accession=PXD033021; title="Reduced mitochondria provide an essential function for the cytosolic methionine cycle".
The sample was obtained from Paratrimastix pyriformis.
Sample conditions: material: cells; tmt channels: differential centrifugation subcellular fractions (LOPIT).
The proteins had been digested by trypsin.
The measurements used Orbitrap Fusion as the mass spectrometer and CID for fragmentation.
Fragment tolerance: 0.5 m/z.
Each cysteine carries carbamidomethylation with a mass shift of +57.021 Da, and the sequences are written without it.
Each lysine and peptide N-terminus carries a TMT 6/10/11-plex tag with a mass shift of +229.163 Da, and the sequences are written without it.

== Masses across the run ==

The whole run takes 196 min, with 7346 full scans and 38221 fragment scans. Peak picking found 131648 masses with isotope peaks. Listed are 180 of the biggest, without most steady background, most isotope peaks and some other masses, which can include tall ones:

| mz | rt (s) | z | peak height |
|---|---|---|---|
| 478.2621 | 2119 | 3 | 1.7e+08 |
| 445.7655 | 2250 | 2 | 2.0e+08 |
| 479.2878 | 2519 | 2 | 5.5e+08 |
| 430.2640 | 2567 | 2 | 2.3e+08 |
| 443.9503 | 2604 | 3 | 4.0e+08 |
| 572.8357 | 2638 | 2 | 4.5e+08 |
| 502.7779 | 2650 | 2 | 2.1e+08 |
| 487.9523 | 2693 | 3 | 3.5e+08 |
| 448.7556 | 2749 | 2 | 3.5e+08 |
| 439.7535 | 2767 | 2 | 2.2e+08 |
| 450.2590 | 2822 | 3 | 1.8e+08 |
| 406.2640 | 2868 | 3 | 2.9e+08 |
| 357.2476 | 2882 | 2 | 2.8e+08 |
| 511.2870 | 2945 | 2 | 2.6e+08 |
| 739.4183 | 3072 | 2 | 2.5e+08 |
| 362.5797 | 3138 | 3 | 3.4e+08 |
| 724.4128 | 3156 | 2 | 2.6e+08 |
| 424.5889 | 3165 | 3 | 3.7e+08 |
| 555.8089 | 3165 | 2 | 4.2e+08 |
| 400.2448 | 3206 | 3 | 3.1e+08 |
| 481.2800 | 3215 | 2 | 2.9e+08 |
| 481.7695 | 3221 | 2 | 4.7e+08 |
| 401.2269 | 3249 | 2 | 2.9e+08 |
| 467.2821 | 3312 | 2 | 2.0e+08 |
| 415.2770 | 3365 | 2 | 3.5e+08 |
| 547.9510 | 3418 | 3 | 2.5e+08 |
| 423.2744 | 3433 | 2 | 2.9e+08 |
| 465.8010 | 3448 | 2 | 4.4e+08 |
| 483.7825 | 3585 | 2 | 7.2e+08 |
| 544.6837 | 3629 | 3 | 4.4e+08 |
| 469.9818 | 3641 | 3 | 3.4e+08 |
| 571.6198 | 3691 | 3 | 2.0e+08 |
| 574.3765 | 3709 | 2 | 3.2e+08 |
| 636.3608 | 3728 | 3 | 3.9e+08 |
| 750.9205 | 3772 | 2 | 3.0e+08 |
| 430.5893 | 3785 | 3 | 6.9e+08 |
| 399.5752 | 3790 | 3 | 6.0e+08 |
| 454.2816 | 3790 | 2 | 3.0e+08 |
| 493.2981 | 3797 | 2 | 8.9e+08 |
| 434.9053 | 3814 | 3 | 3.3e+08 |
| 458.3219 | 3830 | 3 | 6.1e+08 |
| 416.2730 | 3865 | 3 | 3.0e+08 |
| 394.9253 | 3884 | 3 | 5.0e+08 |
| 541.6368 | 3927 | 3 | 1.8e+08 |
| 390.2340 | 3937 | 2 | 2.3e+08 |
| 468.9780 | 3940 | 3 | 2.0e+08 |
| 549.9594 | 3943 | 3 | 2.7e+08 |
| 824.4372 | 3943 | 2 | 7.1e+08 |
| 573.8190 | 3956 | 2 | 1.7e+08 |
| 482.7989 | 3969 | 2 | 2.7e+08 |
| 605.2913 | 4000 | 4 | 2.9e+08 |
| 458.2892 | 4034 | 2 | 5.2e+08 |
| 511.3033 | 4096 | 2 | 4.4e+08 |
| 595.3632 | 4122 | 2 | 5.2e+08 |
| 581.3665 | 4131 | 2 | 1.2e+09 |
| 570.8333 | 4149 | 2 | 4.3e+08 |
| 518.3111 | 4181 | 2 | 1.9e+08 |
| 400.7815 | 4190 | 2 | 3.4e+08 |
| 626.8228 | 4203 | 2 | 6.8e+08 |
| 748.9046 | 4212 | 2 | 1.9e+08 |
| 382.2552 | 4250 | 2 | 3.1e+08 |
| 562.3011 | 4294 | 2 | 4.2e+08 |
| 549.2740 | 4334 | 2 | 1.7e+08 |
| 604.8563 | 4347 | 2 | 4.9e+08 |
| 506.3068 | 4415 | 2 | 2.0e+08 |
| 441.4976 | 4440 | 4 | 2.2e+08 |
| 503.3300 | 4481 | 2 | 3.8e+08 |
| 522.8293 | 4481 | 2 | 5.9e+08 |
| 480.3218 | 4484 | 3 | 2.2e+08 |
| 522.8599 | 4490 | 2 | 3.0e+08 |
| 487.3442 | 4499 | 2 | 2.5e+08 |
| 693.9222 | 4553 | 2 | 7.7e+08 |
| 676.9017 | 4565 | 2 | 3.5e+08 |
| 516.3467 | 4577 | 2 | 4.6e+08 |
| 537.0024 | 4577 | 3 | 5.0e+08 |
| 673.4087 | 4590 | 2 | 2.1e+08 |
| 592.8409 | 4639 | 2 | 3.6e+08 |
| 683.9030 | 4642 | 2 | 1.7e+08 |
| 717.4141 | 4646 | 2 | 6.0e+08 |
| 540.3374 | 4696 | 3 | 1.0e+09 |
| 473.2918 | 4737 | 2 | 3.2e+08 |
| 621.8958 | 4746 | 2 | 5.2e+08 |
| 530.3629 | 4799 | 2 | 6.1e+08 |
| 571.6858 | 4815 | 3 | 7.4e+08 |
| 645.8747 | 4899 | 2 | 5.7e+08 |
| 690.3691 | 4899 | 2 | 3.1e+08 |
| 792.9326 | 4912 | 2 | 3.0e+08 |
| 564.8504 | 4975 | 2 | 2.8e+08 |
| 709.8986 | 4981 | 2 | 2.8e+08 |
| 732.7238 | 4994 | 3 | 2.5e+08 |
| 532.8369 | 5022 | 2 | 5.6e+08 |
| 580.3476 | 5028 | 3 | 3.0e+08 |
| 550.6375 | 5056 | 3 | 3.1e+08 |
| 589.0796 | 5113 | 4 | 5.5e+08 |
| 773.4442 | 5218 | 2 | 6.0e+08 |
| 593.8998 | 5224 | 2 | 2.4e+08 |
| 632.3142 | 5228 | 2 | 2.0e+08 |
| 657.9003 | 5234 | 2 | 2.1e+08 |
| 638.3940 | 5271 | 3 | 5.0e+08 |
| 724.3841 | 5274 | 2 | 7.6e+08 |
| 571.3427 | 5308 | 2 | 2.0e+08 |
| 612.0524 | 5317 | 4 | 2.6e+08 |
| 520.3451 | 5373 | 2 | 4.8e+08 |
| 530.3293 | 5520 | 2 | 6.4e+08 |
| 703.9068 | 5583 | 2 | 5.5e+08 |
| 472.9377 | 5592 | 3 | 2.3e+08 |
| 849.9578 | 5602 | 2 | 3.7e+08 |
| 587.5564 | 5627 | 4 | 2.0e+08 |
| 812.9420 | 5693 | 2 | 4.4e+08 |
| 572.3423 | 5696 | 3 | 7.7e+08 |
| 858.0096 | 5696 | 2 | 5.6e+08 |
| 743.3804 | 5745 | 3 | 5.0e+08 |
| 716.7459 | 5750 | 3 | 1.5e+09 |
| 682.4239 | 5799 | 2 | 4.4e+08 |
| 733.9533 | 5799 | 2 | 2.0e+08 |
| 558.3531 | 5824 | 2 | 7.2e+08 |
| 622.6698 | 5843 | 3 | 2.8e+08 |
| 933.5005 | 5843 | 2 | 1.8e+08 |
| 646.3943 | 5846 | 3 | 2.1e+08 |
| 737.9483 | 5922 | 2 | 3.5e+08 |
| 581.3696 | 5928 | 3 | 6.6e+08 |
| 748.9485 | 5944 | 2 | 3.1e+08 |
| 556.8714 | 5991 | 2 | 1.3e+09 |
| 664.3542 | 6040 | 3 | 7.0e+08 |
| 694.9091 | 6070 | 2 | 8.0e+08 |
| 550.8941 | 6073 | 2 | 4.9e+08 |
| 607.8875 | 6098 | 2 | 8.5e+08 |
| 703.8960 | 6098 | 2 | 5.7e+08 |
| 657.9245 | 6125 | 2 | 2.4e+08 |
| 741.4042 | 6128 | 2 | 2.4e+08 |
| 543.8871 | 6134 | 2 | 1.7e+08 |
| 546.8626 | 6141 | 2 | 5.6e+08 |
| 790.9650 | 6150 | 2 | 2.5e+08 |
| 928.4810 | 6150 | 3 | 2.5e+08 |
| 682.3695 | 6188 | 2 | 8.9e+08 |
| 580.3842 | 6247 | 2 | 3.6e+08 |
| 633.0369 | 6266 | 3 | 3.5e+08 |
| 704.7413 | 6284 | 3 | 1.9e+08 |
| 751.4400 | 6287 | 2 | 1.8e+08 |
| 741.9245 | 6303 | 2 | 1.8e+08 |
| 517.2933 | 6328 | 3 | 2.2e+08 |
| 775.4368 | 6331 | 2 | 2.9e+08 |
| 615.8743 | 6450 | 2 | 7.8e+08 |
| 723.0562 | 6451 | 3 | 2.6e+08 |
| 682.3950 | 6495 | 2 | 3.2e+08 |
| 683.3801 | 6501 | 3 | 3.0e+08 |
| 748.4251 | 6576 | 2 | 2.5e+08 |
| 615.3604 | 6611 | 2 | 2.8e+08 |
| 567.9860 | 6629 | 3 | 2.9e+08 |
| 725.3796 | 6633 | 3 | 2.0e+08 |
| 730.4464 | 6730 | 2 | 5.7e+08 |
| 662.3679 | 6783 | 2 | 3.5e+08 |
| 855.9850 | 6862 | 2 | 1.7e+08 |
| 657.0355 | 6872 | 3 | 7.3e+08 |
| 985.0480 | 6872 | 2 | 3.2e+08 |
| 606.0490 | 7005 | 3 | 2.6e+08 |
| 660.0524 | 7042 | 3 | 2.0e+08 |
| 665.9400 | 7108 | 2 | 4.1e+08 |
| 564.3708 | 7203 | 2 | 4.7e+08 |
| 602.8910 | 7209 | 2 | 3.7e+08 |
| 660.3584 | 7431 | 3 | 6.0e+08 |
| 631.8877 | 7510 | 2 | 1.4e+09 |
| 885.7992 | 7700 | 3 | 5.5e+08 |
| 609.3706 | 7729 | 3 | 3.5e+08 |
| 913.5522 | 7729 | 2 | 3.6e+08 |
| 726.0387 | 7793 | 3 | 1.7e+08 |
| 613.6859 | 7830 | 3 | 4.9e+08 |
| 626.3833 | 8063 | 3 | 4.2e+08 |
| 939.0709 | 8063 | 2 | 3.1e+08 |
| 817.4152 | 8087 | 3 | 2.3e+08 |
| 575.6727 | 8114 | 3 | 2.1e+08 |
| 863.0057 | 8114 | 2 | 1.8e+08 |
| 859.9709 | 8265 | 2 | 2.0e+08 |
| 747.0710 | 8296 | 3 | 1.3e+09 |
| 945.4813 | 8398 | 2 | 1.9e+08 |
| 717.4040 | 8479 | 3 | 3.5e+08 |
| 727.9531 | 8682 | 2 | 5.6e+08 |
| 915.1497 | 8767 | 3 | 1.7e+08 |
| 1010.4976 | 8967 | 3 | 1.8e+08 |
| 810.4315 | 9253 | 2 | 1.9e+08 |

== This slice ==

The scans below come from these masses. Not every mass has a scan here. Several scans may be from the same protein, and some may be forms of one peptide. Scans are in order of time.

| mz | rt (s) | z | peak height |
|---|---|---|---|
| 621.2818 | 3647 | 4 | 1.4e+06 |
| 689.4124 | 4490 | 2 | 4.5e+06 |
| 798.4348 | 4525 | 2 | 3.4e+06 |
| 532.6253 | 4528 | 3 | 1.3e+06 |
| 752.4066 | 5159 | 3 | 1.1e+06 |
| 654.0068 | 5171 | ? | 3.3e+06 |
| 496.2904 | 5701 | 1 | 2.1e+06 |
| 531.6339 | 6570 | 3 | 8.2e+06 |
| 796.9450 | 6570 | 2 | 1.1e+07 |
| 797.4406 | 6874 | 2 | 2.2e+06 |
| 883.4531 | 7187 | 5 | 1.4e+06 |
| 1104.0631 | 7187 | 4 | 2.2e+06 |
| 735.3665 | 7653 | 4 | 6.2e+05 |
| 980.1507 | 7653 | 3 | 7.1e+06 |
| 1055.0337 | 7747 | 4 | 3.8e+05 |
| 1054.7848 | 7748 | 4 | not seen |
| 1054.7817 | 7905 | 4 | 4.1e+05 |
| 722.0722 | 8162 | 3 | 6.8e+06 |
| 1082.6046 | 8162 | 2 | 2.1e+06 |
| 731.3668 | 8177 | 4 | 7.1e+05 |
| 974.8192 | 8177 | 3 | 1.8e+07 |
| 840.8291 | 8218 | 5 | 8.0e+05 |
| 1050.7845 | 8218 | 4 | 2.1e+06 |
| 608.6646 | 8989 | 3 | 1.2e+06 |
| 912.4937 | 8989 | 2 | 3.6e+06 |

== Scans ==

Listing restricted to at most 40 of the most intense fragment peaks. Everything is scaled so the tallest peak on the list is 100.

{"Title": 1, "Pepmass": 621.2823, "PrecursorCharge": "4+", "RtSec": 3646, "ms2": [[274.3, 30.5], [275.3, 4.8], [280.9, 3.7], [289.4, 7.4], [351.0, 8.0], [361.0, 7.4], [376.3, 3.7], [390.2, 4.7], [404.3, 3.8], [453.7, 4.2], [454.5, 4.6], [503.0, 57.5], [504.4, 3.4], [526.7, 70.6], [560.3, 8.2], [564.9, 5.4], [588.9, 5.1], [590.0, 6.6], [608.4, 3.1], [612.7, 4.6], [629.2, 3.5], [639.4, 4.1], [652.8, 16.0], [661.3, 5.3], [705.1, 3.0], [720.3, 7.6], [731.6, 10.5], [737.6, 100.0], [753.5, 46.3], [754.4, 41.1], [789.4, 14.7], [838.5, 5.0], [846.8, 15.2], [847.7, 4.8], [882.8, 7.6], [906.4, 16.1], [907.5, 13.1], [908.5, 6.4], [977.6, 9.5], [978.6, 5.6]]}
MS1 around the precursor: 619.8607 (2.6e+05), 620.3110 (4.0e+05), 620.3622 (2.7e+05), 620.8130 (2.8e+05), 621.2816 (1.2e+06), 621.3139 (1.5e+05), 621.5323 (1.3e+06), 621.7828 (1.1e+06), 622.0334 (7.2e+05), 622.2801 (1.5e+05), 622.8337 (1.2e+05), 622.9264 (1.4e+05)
Peak annotations: y(2) = 274.3; y(5) = 639.4; y(7)^2 = 404.3; y(13)^2 = 753.5; y(14)^3 = 526.7; y(15)^2 = 846.8; b(1) = 390.2; b(3) = 560.3; b(4) = 720.3; b(6) = 906.4; b(7) = 977.6; b(13)^2 = 838.5; y(13)^3 or b(2) = 503.0; b(7) 13C = 978.6
Proposed sequence: CLGCADAPCGHSCPAHIDVR
Confidence: near certain, 99%
Protein: dihydropyrimidine dehydrogenase (NADP(+)) (PAPYR_7651, A0ABQ8UI72)

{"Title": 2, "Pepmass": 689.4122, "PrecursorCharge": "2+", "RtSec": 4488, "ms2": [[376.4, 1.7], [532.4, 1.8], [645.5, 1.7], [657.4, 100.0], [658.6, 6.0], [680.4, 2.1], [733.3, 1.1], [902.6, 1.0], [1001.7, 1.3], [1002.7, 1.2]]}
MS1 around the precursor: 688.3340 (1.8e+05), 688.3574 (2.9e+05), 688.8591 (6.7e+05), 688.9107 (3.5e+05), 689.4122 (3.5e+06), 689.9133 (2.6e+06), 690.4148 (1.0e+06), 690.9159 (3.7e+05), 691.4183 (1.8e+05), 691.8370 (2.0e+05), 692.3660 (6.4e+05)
Peak annotations: y(3) = 532.4; b(4) = 733.3; precursor-H2O^2 = 680.4
Proposed sequence: M(ox)VQELGVK
Confidence: very likely, 90%
Protein: dihydropyrimidine dehydrogenase (NADP(+)) (PAPYR_7651, A0ABQ8UI72)

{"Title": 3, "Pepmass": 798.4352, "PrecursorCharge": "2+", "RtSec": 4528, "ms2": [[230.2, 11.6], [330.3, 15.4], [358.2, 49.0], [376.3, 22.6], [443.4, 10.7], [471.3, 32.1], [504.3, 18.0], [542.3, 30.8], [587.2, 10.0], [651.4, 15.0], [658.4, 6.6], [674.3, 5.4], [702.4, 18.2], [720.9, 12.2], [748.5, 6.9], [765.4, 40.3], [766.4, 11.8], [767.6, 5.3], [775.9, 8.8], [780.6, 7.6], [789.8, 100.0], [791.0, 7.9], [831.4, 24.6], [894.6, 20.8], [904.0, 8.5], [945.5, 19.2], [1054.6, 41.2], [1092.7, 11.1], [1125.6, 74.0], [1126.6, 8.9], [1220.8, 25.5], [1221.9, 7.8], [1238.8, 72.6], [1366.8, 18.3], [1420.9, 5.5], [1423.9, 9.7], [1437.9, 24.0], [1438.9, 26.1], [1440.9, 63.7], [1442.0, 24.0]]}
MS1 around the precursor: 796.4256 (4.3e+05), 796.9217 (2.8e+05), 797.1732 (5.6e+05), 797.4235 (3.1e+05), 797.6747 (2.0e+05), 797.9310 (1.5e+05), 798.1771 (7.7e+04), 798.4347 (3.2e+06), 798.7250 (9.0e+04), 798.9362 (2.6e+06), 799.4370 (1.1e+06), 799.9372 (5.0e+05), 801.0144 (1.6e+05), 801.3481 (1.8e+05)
Peak annotations: y(1) = 376.3; y(2) = 504.3; y(3) = 651.4; y(4) = 765.4; y(5) = 894.6; y(6) = 1054.6; y(7) = 1125.6; y(8) = 1238.8; b(1) = 358.2; b(2) = 471.3; b(3) = 542.3; b(4) = 702.4; b(5) = 831.4; b(6) = 945.5; b(7) = 1092.7; b(8) = 1220.8; y(4)-NH3 = 748.5; a(1) = 330.3; a(2) = 443.4; a(4) = 674.3; precursor-H2O^2 = 789.8; y(4) 13C = 766.4; y(7) 13C = 1126.6; b(8) 13C = 1221.9
Proposed sequence: QIACENFQK
Confidence: near certain, 99%
Protein: dihydropyrimidine dehydrogenase (NADP(+)) (PAPYR_7651, A0ABQ8UI72)

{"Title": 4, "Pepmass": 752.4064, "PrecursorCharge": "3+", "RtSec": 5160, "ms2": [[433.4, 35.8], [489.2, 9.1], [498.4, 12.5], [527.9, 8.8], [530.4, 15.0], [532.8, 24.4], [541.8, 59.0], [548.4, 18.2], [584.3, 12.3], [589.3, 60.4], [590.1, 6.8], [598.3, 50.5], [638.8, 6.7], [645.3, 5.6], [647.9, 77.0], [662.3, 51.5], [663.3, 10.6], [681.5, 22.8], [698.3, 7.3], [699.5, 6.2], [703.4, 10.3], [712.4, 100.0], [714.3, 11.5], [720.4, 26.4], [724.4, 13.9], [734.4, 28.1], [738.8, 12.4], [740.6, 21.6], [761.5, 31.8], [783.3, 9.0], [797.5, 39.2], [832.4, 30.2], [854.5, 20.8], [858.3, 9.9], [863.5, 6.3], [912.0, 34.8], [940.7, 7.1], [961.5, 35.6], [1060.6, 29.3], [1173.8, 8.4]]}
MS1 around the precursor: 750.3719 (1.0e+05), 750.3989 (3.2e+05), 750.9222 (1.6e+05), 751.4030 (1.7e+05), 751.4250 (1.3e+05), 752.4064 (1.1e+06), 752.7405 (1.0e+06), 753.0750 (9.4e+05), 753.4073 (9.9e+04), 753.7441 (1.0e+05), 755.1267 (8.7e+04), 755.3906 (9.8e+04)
Peak annotations: y(2) = 433.4; y(3) = 548.4; y(4) = 662.3; y(5) = 761.5; y(6) = 832.4; y(7) = 961.5; y(8) = 1060.6; y(9) = 1173.8; y(15)^2 = 863.5; b(4) = 530.4; b(6) = 714.3; b(9)^2 = 498.4; b(10)^2 = 541.8; b(11)^2 = 598.3; b(12)^2 = 647.9; b(13)^2 = 712.4; b(15)^2 = 797.5; b(17)^2 = 912.0; y(4)-NH3 = 645.3; b(9)-H2O^2 = 489.2; b(11)-H2O^2 = 589.3; b(12)-H2O^2 = 638.8; b(13)-H2O^2 = 703.4; b(16)^2 or y(15)-H2O^2 = 854.5; y(4) 13C = 663.3
Proposed sequence: AGGDLAGSHSIVEAVNDGK
Confidence: near certain, 99%
Protein: dihydropyrimidine dehydrogenase (NADP(+)) (PAPYR_7651, A0ABQ8UI72)

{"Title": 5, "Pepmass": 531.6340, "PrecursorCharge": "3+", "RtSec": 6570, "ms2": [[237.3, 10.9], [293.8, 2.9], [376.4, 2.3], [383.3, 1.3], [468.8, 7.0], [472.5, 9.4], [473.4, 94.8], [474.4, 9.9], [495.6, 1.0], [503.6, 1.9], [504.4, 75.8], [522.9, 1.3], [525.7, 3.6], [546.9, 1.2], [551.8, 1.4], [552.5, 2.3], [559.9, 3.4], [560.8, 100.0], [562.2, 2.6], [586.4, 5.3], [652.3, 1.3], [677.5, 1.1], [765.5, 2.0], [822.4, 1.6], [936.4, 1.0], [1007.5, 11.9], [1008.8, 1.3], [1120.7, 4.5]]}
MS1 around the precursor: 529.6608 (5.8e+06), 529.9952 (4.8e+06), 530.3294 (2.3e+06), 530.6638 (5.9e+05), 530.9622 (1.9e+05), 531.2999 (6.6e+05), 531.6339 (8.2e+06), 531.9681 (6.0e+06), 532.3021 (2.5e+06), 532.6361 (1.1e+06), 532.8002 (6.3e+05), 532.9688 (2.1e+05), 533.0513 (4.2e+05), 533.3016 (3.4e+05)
Peak annotations: y(1) = 376.4; y(2) = 473.4; y(2)^2 = 237.3; y(3) = 586.4; y(3)^2 = 293.8; b(4) = 765.5; b(5) = 822.4; b(6)^2 = 468.8; b(7) = 1007.5; b(7)^2 = 504.4; b(8) = 1120.7; b(8)^2 = 560.8; precursor-H2O^3 = 525.7; y(2) 13C = 474.4
Proposed sequence: CDFLGNALPK
Confidence: near certain, 99%
Protein: dihydropyrimidine dehydrogenase (NADP(+)) (PAPYR_7651, A0ABQ8UI72)

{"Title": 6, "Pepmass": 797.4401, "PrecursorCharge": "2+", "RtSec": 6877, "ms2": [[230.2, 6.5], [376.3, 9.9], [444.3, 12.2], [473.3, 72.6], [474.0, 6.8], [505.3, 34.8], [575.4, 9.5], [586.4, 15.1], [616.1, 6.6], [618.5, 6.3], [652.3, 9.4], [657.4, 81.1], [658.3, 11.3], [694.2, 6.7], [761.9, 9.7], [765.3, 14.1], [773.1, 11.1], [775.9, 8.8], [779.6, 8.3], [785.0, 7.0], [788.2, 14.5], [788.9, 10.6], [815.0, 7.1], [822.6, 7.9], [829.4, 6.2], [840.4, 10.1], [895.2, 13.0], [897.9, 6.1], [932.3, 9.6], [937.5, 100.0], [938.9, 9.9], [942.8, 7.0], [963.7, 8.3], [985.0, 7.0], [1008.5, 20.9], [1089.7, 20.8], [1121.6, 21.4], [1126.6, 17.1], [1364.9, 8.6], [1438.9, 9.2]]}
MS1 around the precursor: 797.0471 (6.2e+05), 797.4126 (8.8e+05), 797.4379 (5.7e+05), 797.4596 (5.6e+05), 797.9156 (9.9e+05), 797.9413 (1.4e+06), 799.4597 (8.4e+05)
Compared with scan 5, the neutral mass is about 0.99 Da heavier. Recurring here: that scan's b(4), y(1), y(2) and y(3).
Peak annotations: y(1) = 376.3; y(2) = 473.3; y(3) = 586.4; y(4) = 657.4; y(6) = 829.4; y(8) = 1089.7; b(2) = 505.3; b(3) = 652.3; b(4) = 765.3; b(6) = 937.5; b(7) = 1008.5; b(8) = 1121.6; y(4) 13C = 658.3
Proposed sequence: CDFLGN(deam)ALPK
Confidence: near certain, 99%
Protein: dihydropyrimidine dehydrogenase (NADP(+)) (PAPYR_7651, A0ABQ8UI72)

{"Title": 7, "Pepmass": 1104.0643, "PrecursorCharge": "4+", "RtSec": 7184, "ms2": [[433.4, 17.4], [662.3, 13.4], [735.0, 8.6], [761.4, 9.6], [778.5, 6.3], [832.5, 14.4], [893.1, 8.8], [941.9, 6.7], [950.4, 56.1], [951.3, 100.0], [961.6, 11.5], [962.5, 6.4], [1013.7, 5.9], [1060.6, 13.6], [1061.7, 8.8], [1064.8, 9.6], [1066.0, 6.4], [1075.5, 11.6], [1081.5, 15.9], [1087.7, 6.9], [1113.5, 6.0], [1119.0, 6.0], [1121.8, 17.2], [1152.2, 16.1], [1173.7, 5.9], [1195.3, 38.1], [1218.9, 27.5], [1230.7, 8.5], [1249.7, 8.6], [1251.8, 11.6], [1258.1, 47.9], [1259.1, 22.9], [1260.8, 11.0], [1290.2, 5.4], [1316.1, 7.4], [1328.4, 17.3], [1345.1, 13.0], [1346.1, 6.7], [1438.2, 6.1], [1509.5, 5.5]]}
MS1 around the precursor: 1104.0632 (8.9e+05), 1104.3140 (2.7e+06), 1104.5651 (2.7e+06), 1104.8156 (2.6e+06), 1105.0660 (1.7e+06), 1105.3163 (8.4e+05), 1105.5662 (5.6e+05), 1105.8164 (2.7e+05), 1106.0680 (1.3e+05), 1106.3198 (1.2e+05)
Compared with scan 4, this peptide measures about 2158.03 Da heavier. The peaks in common include that scan's y(2), y(4), y(5), y(6), y(7), y(8) and y(9).
Peak annotations: y(2) = 433.4; y(4) = 662.3; y(5) = 761.4; y(6) = 832.5; y(7) = 961.6; y(8) = 1060.6; y(9) = 1173.7; y(10) = 1260.8; y(19)^2 = 1013.7; y(23)^2 = 1258.1; b(11)^2 = 735.0; b(12)^2 = 778.5; b(14)^2 = 893.1; b(15)^2 = 950.4; b(17)^2 = 1064.8; b(23)^2 = 1345.1; b(21)-H2O^2 = 1249.7; y(8) 13C = 1061.7
Proposed sequence: GRLPVNNQTMQSTQDPMIFAGGDLAGSHSIVEAVNDGK
Confidence: very likely, 90%
Protein: dihydropyrimidine dehydrogenase (NADP(+)) (PAPYR_7651, A0ABQ8UI72)

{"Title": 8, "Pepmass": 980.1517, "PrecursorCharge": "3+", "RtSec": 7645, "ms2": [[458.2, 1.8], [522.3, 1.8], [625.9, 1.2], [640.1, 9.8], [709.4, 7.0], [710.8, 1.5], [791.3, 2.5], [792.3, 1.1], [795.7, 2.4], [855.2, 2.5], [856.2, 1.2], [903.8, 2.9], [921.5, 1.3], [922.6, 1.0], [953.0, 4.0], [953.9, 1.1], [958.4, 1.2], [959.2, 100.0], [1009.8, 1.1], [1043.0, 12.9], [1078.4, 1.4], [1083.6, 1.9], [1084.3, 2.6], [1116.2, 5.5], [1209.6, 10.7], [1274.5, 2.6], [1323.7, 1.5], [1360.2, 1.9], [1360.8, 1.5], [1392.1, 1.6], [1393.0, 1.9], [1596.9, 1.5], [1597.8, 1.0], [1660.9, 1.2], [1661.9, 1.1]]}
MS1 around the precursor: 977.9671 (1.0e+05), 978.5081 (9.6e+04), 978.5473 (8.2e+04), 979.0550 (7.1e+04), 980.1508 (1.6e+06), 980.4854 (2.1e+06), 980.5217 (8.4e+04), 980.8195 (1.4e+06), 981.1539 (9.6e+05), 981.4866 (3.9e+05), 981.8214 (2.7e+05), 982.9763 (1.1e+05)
Peak annotations: y(7) = 855.2; b(4) = 709.4; b(7)^2 = 640.1; b(10)^2 = 795.7; b(12)^2 = 903.8; b(14)^2 = 1043.0; y(7) 13C = 856.2
Proposed sequence: GCFDLVKPTLSEYDAFDEAM(ox)R
Confidence: very likely, 90%
Protein: dihydropyrimidine dehydrogenase (NADP(+)) (PAPYR_7651, A0ABQ8UI72)

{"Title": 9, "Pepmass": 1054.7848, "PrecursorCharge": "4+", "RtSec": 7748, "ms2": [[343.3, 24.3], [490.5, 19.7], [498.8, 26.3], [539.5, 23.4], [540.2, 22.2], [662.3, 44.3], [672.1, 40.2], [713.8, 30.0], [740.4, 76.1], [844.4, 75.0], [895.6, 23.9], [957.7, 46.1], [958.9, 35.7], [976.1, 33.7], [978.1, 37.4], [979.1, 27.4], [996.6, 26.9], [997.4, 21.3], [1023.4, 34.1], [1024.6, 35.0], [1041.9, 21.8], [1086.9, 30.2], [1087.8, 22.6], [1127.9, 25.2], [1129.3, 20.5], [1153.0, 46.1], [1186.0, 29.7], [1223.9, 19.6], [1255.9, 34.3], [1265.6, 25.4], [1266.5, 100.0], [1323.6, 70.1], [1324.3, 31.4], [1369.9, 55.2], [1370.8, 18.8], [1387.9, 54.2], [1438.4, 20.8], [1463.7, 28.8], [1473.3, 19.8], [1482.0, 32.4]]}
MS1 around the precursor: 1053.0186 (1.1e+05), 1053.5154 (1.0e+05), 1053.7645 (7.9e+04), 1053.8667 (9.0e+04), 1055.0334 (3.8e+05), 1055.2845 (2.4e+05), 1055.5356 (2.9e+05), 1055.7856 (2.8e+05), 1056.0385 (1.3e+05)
Peak annotations: y(4) = 662.3; y(18)^2 = 978.1; y(20)^2 = 1086.9; y(23)^2 = 1265.6; y(23)^3 = 844.4; y(24)^2 = 1323.6; b(1) = 343.3; b(3) = 539.5; b(6) = 895.6; b(7) = 996.6; b(7)^2 = 498.8; b(8) = 1127.9; b(9) = 1255.9; b(10)^2 = 672.1
Proposed sequence: LPVNNQTMQSTQDPM(ox)IFAGGDLAGSHSIVEAVNDGK
Confidence: very likely, 85%
Protein: dihydropyrimidine dehydrogenase (NADP(+)) (PAPYR_7651, A0ABQ8UI72)

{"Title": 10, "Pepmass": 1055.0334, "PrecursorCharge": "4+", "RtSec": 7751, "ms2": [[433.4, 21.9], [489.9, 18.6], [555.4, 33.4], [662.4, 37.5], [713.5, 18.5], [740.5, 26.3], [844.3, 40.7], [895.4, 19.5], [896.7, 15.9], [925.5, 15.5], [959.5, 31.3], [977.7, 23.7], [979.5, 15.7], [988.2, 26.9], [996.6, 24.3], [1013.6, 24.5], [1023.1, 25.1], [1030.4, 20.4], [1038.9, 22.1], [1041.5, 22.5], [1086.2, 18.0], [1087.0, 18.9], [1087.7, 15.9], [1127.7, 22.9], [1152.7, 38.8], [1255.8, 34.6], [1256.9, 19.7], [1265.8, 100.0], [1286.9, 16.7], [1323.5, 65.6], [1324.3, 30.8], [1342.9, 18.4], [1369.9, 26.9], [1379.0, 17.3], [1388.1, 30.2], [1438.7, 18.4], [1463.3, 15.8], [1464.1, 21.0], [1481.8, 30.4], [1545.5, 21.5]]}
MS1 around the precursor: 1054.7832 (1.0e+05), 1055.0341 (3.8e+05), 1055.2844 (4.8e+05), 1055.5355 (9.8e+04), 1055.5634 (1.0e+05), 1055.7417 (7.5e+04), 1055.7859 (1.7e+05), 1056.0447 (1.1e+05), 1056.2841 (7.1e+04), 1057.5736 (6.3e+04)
Peak annotations: y(2) = 433.4; y(4) = 662.4; y(19)^2 = 1013.6; y(20)^2 = 1087.0; y(23)^2 = 1265.8; y(24)^2 = 1323.5; y(25)^3 = 925.5; y(27)^3 = 988.2; y(28)^2 = 1545.5; b(7) = 996.6; b(8) = 1127.7; b(9) = 1255.8; b(10) = 1342.9; b(7)-NH3 = 979.5; y(23)^3 or b(13)^2 = 844.3; b(9) 13C = 1256.9
Proposed sequence: LPVNNQTMQSTQDPM(ox)IFAGGDLAGSHSIVEAVNDGK selected as M+1
Confidence: very likely, 85%
Protein: dihydropyrimidine dehydrogenase (NADP(+)) (PAPYR_7651, A0ABQ8UI72)

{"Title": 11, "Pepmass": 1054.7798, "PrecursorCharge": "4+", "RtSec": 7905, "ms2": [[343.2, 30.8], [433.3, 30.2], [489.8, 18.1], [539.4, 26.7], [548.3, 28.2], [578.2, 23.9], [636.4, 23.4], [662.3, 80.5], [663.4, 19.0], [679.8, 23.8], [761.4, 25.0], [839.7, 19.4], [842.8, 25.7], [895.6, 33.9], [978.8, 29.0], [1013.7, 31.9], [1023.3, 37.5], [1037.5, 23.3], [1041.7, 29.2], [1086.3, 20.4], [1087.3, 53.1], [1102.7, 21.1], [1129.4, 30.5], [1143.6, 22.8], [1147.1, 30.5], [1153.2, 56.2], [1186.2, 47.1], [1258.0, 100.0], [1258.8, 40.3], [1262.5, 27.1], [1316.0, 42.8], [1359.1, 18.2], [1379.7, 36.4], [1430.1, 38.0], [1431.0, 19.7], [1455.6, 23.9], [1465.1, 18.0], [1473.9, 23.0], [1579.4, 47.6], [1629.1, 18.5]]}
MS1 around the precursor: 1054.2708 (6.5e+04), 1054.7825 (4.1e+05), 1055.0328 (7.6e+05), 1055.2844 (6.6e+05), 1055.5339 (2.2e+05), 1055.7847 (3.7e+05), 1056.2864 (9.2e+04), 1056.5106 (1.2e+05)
Same precursor as scan 9, but 3 min later. A modification may sit on another residue here, which would move the fragments between the two sites. Recurring here: that scan's b(1), b(3), b(6), y(4) and y(20)^2.
Peak annotations: y(2) = 433.3; y(3) = 548.3; y(4) = 662.3; y(5) = 761.4; y(19)^2 = 1013.7; y(20)^2 = 1087.3; y(23)^2 = 1258.0; y(25)^2 = 1379.7; y(26)^2 = 1430.1; b(1) = 343.2; b(3) = 539.4; b(6) = 895.6; b(10)^2 = 679.8; b(4)-NH3 or b(9)^2 = 636.4; b(8) or y(21)^2 = 1143.6; y(4) 13C = 663.4
Proposed sequence: LPVNNQTM(ox)QSTQDPMIFAGGDLAGSHSIVEAVNDGK
Confidence: likely, 75%
Lower-ranked matches: LPVNNQTMQSTQDPM(ox)IFAGGDLAGSHSIVEAVNDGK (long shot, 15%)
The site of the modification is ambiguous.
Protein: dihydropyrimidine dehydrogenase (NADP(+)) (PAPYR_7651, A0ABQ8UI72)

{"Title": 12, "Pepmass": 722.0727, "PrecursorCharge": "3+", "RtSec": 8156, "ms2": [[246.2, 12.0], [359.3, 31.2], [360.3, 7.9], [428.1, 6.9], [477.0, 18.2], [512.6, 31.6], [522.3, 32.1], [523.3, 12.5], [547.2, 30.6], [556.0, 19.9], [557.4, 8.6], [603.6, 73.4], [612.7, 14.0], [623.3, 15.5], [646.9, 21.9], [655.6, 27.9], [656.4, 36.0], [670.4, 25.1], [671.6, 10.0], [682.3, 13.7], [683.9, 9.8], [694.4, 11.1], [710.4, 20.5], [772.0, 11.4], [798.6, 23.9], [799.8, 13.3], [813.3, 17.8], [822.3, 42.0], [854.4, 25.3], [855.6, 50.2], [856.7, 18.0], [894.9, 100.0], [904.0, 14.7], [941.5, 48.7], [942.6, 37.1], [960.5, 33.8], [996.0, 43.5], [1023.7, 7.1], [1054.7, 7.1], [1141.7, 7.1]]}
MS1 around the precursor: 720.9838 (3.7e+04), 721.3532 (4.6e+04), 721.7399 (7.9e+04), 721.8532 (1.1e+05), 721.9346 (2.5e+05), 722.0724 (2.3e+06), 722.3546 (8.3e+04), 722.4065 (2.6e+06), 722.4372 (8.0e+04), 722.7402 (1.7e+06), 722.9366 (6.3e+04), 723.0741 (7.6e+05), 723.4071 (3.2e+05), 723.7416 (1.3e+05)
Peak annotations: y(2) = 246.2; y(3) = 359.3; y(4) = 522.3; y(5) = 623.3; y(6) = 694.4; y(7) = 854.4; y(8) = 941.5; y(9) = 1054.7; y(10) = 1141.7; y(12)^2 = 655.6; y(13)^2 = 683.9; b(3) = 557.4; b(4) = 670.4; b(6) = 798.6; b(7) = 855.6; b(8)^2 = 477.0; b(9) = 1023.7; b(9)^2 = 512.6; b(10)^2 = 556.0; b(11)^2 = 612.7; b(12)^2 = 656.4; b(15)^2 = 822.3; b(17)^2 = 960.5; b(18)^2 = 996.0; b(11)-H2O^2 = 603.6; y(14)-H2O^2 or b(5)-NH3 = 710.4; y(3) 13C = 360.3; y(4) 13C = 523.3; b(4) 13C = 671.6; b(7) 13C = 856.7; y(8) 13C = 942.6
Proposed sequence: ITLIGAGPASLSCATYLAR
Confidence: near certain, 99%
Protein: dihydropyrimidine dehydrogenase (NADP(+)) (PAPYR_7651, A0ABQ8UI72)

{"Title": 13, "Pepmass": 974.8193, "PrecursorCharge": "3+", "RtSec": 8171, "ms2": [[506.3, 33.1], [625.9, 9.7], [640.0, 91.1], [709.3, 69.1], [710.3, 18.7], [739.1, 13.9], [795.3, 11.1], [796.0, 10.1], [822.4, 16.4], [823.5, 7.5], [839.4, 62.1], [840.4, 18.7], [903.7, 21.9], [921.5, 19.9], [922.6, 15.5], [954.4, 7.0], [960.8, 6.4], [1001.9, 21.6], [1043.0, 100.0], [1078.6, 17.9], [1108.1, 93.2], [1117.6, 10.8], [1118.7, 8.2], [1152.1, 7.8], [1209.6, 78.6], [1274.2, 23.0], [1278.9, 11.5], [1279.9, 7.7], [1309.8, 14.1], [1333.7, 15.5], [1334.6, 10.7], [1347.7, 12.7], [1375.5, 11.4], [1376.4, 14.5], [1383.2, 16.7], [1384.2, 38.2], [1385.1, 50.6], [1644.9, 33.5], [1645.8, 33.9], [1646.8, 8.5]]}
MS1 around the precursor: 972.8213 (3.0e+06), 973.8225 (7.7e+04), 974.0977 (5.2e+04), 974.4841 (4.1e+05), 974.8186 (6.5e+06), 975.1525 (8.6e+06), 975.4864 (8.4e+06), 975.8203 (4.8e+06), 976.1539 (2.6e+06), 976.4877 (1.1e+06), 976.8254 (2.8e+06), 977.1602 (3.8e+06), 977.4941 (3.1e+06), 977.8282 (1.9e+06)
Against scan 8, the neutral mass is about 16.00 Da lighter. Recurring here: scan 8's b(4), b(7)^2, b(10)^2, b(12)^2 and b(14)^2. Shifted by that mass: scan 8's y(7) to 839.4.
Peak annotations: y(4) = 506.3; y(7) = 839.4; y(8) = 954.4; y(9) = 1117.6; y(11) = 1333.7; y(14) = 1644.9; y(15)^2 = 1001.9; b(4) = 709.3; b(5) = 822.4; b(6) = 921.5; b(7) = 1278.9; b(7)^2 = 640.0; b(9)^2 = 739.1; b(10)^2 = 795.3; b(12)^2 = 903.7; b(14)^2 = 1043.0; b(16)^2 = 1152.1; b(4) 13C = 710.3; b(5) 13C = 823.5; y(7) 13C = 840.4; y(9) 13C = 1118.7; b(7) 13C = 1279.9; y(11) 13C = 1334.6; y(14) 13C = 1645.8
Proposed sequence: GCFDLVKPTLSEYDAFDEAMR
Confidence: near certain, 99%
Protein: dihydropyrimidine dehydrogenase (NADP(+)) (PAPYR_7651, A0ABQ8UI72)

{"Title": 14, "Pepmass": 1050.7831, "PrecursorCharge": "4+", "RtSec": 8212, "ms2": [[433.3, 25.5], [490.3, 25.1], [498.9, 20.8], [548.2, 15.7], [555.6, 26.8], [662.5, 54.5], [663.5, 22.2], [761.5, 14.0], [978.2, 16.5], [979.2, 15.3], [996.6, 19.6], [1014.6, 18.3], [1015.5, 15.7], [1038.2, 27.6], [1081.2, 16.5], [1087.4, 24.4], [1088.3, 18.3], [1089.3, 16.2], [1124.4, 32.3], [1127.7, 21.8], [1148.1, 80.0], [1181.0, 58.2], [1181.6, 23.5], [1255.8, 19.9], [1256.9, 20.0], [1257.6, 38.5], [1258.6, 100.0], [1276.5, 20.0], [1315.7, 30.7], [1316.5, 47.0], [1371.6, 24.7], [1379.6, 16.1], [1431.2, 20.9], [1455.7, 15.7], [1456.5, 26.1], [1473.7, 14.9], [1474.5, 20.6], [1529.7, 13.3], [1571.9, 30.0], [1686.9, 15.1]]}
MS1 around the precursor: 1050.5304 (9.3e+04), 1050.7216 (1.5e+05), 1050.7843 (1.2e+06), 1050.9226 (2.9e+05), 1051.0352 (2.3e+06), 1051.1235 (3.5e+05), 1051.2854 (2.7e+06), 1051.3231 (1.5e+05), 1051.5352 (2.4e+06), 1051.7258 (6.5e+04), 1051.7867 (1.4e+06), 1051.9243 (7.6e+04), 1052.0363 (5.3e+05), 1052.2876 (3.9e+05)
Against scan 9, this peptide measures about 16.01 Da lighter. Shared peaks include scan 9's b(7), b(7)^2, b(8), b(9), y(4), y(18)^2 and y(20)^2. Shifted by that mass, divided by the ion's charge: scan 9's y(23)^2 to 1257.6, y(24)^2 to 1315.7.
Peak annotations: y(2) = 433.3; y(4) = 662.5; y(5) = 761.5; y(18)^2 = 978.2; y(20)^2 = 1087.4; y(23)^2 = 1257.6; y(24)^2 = 1315.7; y(25)^2 = 1379.6; y(27)^2 = 1473.7; b(7) = 996.6; b(7)^2 = 498.9; b(8) = 1127.7; b(9) = 1255.8; b(12) = 1571.9; b(13) = 1686.9; b(16)^2 = 1014.6; b(20)^2 = 1181.0; y(4) 13C = 663.5
Proposed sequence: LPVNNQTMQSTQDPMIFAGGDLAGSHSIVEAVNDGK
Confidence: very likely, 90%
Protein: dihydropyrimidine dehydrogenase (NADP(+)) (PAPYR_7651, A0ABQ8UI72)

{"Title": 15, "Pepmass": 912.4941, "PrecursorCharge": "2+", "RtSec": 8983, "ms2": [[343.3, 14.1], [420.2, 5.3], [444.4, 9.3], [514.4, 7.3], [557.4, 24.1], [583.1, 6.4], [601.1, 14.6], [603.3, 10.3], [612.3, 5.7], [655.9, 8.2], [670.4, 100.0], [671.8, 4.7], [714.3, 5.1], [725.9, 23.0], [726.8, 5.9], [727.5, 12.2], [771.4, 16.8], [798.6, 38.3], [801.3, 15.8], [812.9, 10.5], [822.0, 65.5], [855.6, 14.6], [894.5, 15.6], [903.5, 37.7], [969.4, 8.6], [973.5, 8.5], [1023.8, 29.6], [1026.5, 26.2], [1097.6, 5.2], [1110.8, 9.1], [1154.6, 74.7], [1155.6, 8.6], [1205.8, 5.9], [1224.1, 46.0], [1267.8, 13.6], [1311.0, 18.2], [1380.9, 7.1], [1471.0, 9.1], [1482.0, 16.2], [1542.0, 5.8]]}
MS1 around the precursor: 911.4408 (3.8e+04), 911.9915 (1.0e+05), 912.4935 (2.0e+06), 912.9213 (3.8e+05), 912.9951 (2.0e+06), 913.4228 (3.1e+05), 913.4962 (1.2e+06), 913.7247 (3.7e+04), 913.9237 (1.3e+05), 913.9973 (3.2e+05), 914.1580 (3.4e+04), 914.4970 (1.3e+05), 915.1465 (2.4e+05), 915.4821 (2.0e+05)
Compared with scan 12, this peptide measures about 340.22 Da lighter. Shared peaks include scan 12's b(3), b(4), b(6), b(7) and b(9). Moved by the same mass: that scan's y(7) to 514.4 (y(4) here), y(8) to 601.1 (y(5) here), y(9) to 714.3 (y(6) here), y(10) to 801.3 (y(7) here).
Peak annotations: y(4) = 514.4; y(5) = 601.1; y(6) = 714.3; y(7) = 801.3; y(9) = 969.4; y(10) = 1026.5; y(11) = 1097.6; y(12) = 1154.6; y(13) = 1267.8; y(14) = 1380.9; y(15) = 1482.0; b(1) = 343.3; b(2) = 444.4; b(3) = 557.4; b(4) = 670.4; b(5) = 727.5; b(6) = 798.6; b(7) = 855.6; b(9) = 1023.8; b(10) = 1110.8; b(11) = 1224.1; b(12) = 1311.0; b(13) = 1471.0; b(14) = 1542.0; y(5)-H2O = 583.1; b(11)-H2O = 1205.8; precursor-H2O^2 = 903.5; y(12) 13C = 1155.6
Proposed sequence: ITLIGAGPASLSCATY
Confidence: near certain, 99%
Protein: dihydropyrimidine dehydrogenase (NADP(+)) (PAPYR_7651, A0ABQ8UI72)

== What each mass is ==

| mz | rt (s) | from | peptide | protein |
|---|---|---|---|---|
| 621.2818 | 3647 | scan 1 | CLGCADAPCGHSCPAHIDVR | dihydropyrimidine dehydrogenase (NADP(+)) (A0ABQ8UI72) |
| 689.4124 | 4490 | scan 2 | M(ox)VQELGVK | dihydropyrimidine dehydrogenase (NADP(+)) (A0ABQ8UI72) |
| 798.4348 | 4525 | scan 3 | QIACENFQK | dihydropyrimidine dehydrogenase (NADP(+)) (A0ABQ8UI72) |
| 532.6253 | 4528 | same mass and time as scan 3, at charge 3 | QIACENFQK | dihydropyrimidine dehydrogenase (NADP(+)) (A0ABQ8UI72) |
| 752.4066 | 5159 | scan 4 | AGGDLAGSHSIVEAVNDGK | dihydropyrimidine dehydrogenase (NADP(+)) (A0ABQ8UI72) |
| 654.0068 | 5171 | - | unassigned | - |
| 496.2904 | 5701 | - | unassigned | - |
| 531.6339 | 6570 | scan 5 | CDFLGNALPK | dihydropyrimidine dehydrogenase (NADP(+)) (A0ABQ8UI72) |
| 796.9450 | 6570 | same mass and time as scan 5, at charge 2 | CDFLGNALPK | dihydropyrimidine dehydrogenase (NADP(+)) (A0ABQ8UI72) |
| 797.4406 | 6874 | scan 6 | CDFLGN(deam)ALPK | dihydropyrimidine dehydrogenase (NADP(+)) (A0ABQ8UI72) |
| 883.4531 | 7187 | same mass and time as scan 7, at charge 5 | GRLPVNNQTMQSTQDPMIFAGGDLAGSHSIVEAVNDGK | dihydropyrimidine dehydrogenase (NADP(+)) (A0ABQ8UI72) |
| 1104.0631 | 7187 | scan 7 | GRLPVNNQTMQSTQDPMIFAGGDLAGSHSIVEAVNDGK | dihydropyrimidine dehydrogenase (NADP(+)) (A0ABQ8UI72) |
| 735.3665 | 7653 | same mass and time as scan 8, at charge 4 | GCFDLVKPTLSEYDAFDEAM(ox)R | dihydropyrimidine dehydrogenase (NADP(+)) (A0ABQ8UI72) |
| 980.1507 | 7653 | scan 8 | GCFDLVKPTLSEYDAFDEAM(ox)R | dihydropyrimidine dehydrogenase (NADP(+)) (A0ABQ8UI72) |
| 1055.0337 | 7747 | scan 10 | LPVNNQTMQSTQDPM(ox)IFAGGDLAGSHSIVEAVNDGK selected as M+1 | dihydropyrimidine dehydrogenase (NADP(+)) (A0ABQ8UI72) |
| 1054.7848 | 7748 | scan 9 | LPVNNQTMQSTQDPM(ox)IFAGGDLAGSHSIVEAVNDGK | dihydropyrimidine dehydrogenase (NADP(+)) (A0ABQ8UI72) |
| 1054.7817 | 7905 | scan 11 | LPVNNQTM(ox)QSTQDPMIFAGGDLAGSHSIVEAVNDGK (site uncertain) | dihydropyrimidine dehydrogenase (NADP(+)) (A0ABQ8UI72) |
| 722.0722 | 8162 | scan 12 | ITLIGAGPASLSCATYLAR | dihydropyrimidine dehydrogenase (NADP(+)) (A0ABQ8UI72) |
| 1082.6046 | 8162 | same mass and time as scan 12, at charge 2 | ITLIGAGPASLSCATYLAR | dihydropyrimidine dehydrogenase (NADP(+)) (A0ABQ8UI72) |
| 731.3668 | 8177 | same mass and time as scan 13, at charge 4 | GCFDLVKPTLSEYDAFDEAMR | dihydropyrimidine dehydrogenase (NADP(+)) (A0ABQ8UI72) |
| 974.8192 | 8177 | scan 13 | GCFDLVKPTLSEYDAFDEAMR | dihydropyrimidine dehydrogenase (NADP(+)) (A0ABQ8UI72) |
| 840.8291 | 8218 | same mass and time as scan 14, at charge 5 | LPVNNQTMQSTQDPMIFAGGDLAGSHSIVEAVNDGK | dihydropyrimidine dehydrogenase (NADP(+)) (A0ABQ8UI72) |
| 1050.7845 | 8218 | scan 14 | LPVNNQTMQSTQDPMIFAGGDLAGSHSIVEAVNDGK | dihydropyrimidine dehydrogenase (NADP(+)) (A0ABQ8UI72) |
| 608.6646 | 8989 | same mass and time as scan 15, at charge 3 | ITLIGAGPASLSCATY | dihydropyrimidine dehydrogenase (NADP(+)) (A0ABQ8UI72) |
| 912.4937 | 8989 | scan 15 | ITLIGAGPASLSCATY | dihydropyrimidine dehydrogenase (NADP(+)) (A0ABQ8UI72) |

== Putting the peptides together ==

- Scans 1, 2, 3, 4, 5, 6, 7, 8, 9, 10, 11, 12, 13, 14 and 15: 10 peptides of dihydropyrimidine dehydrogenase (NADP(+)) (PAPYR_7651, A0ABQ8UI72). These scans cover residues 57-97, 155-163, 183-201, 240-247, 372-381 and 442-479 of its 1017 residues.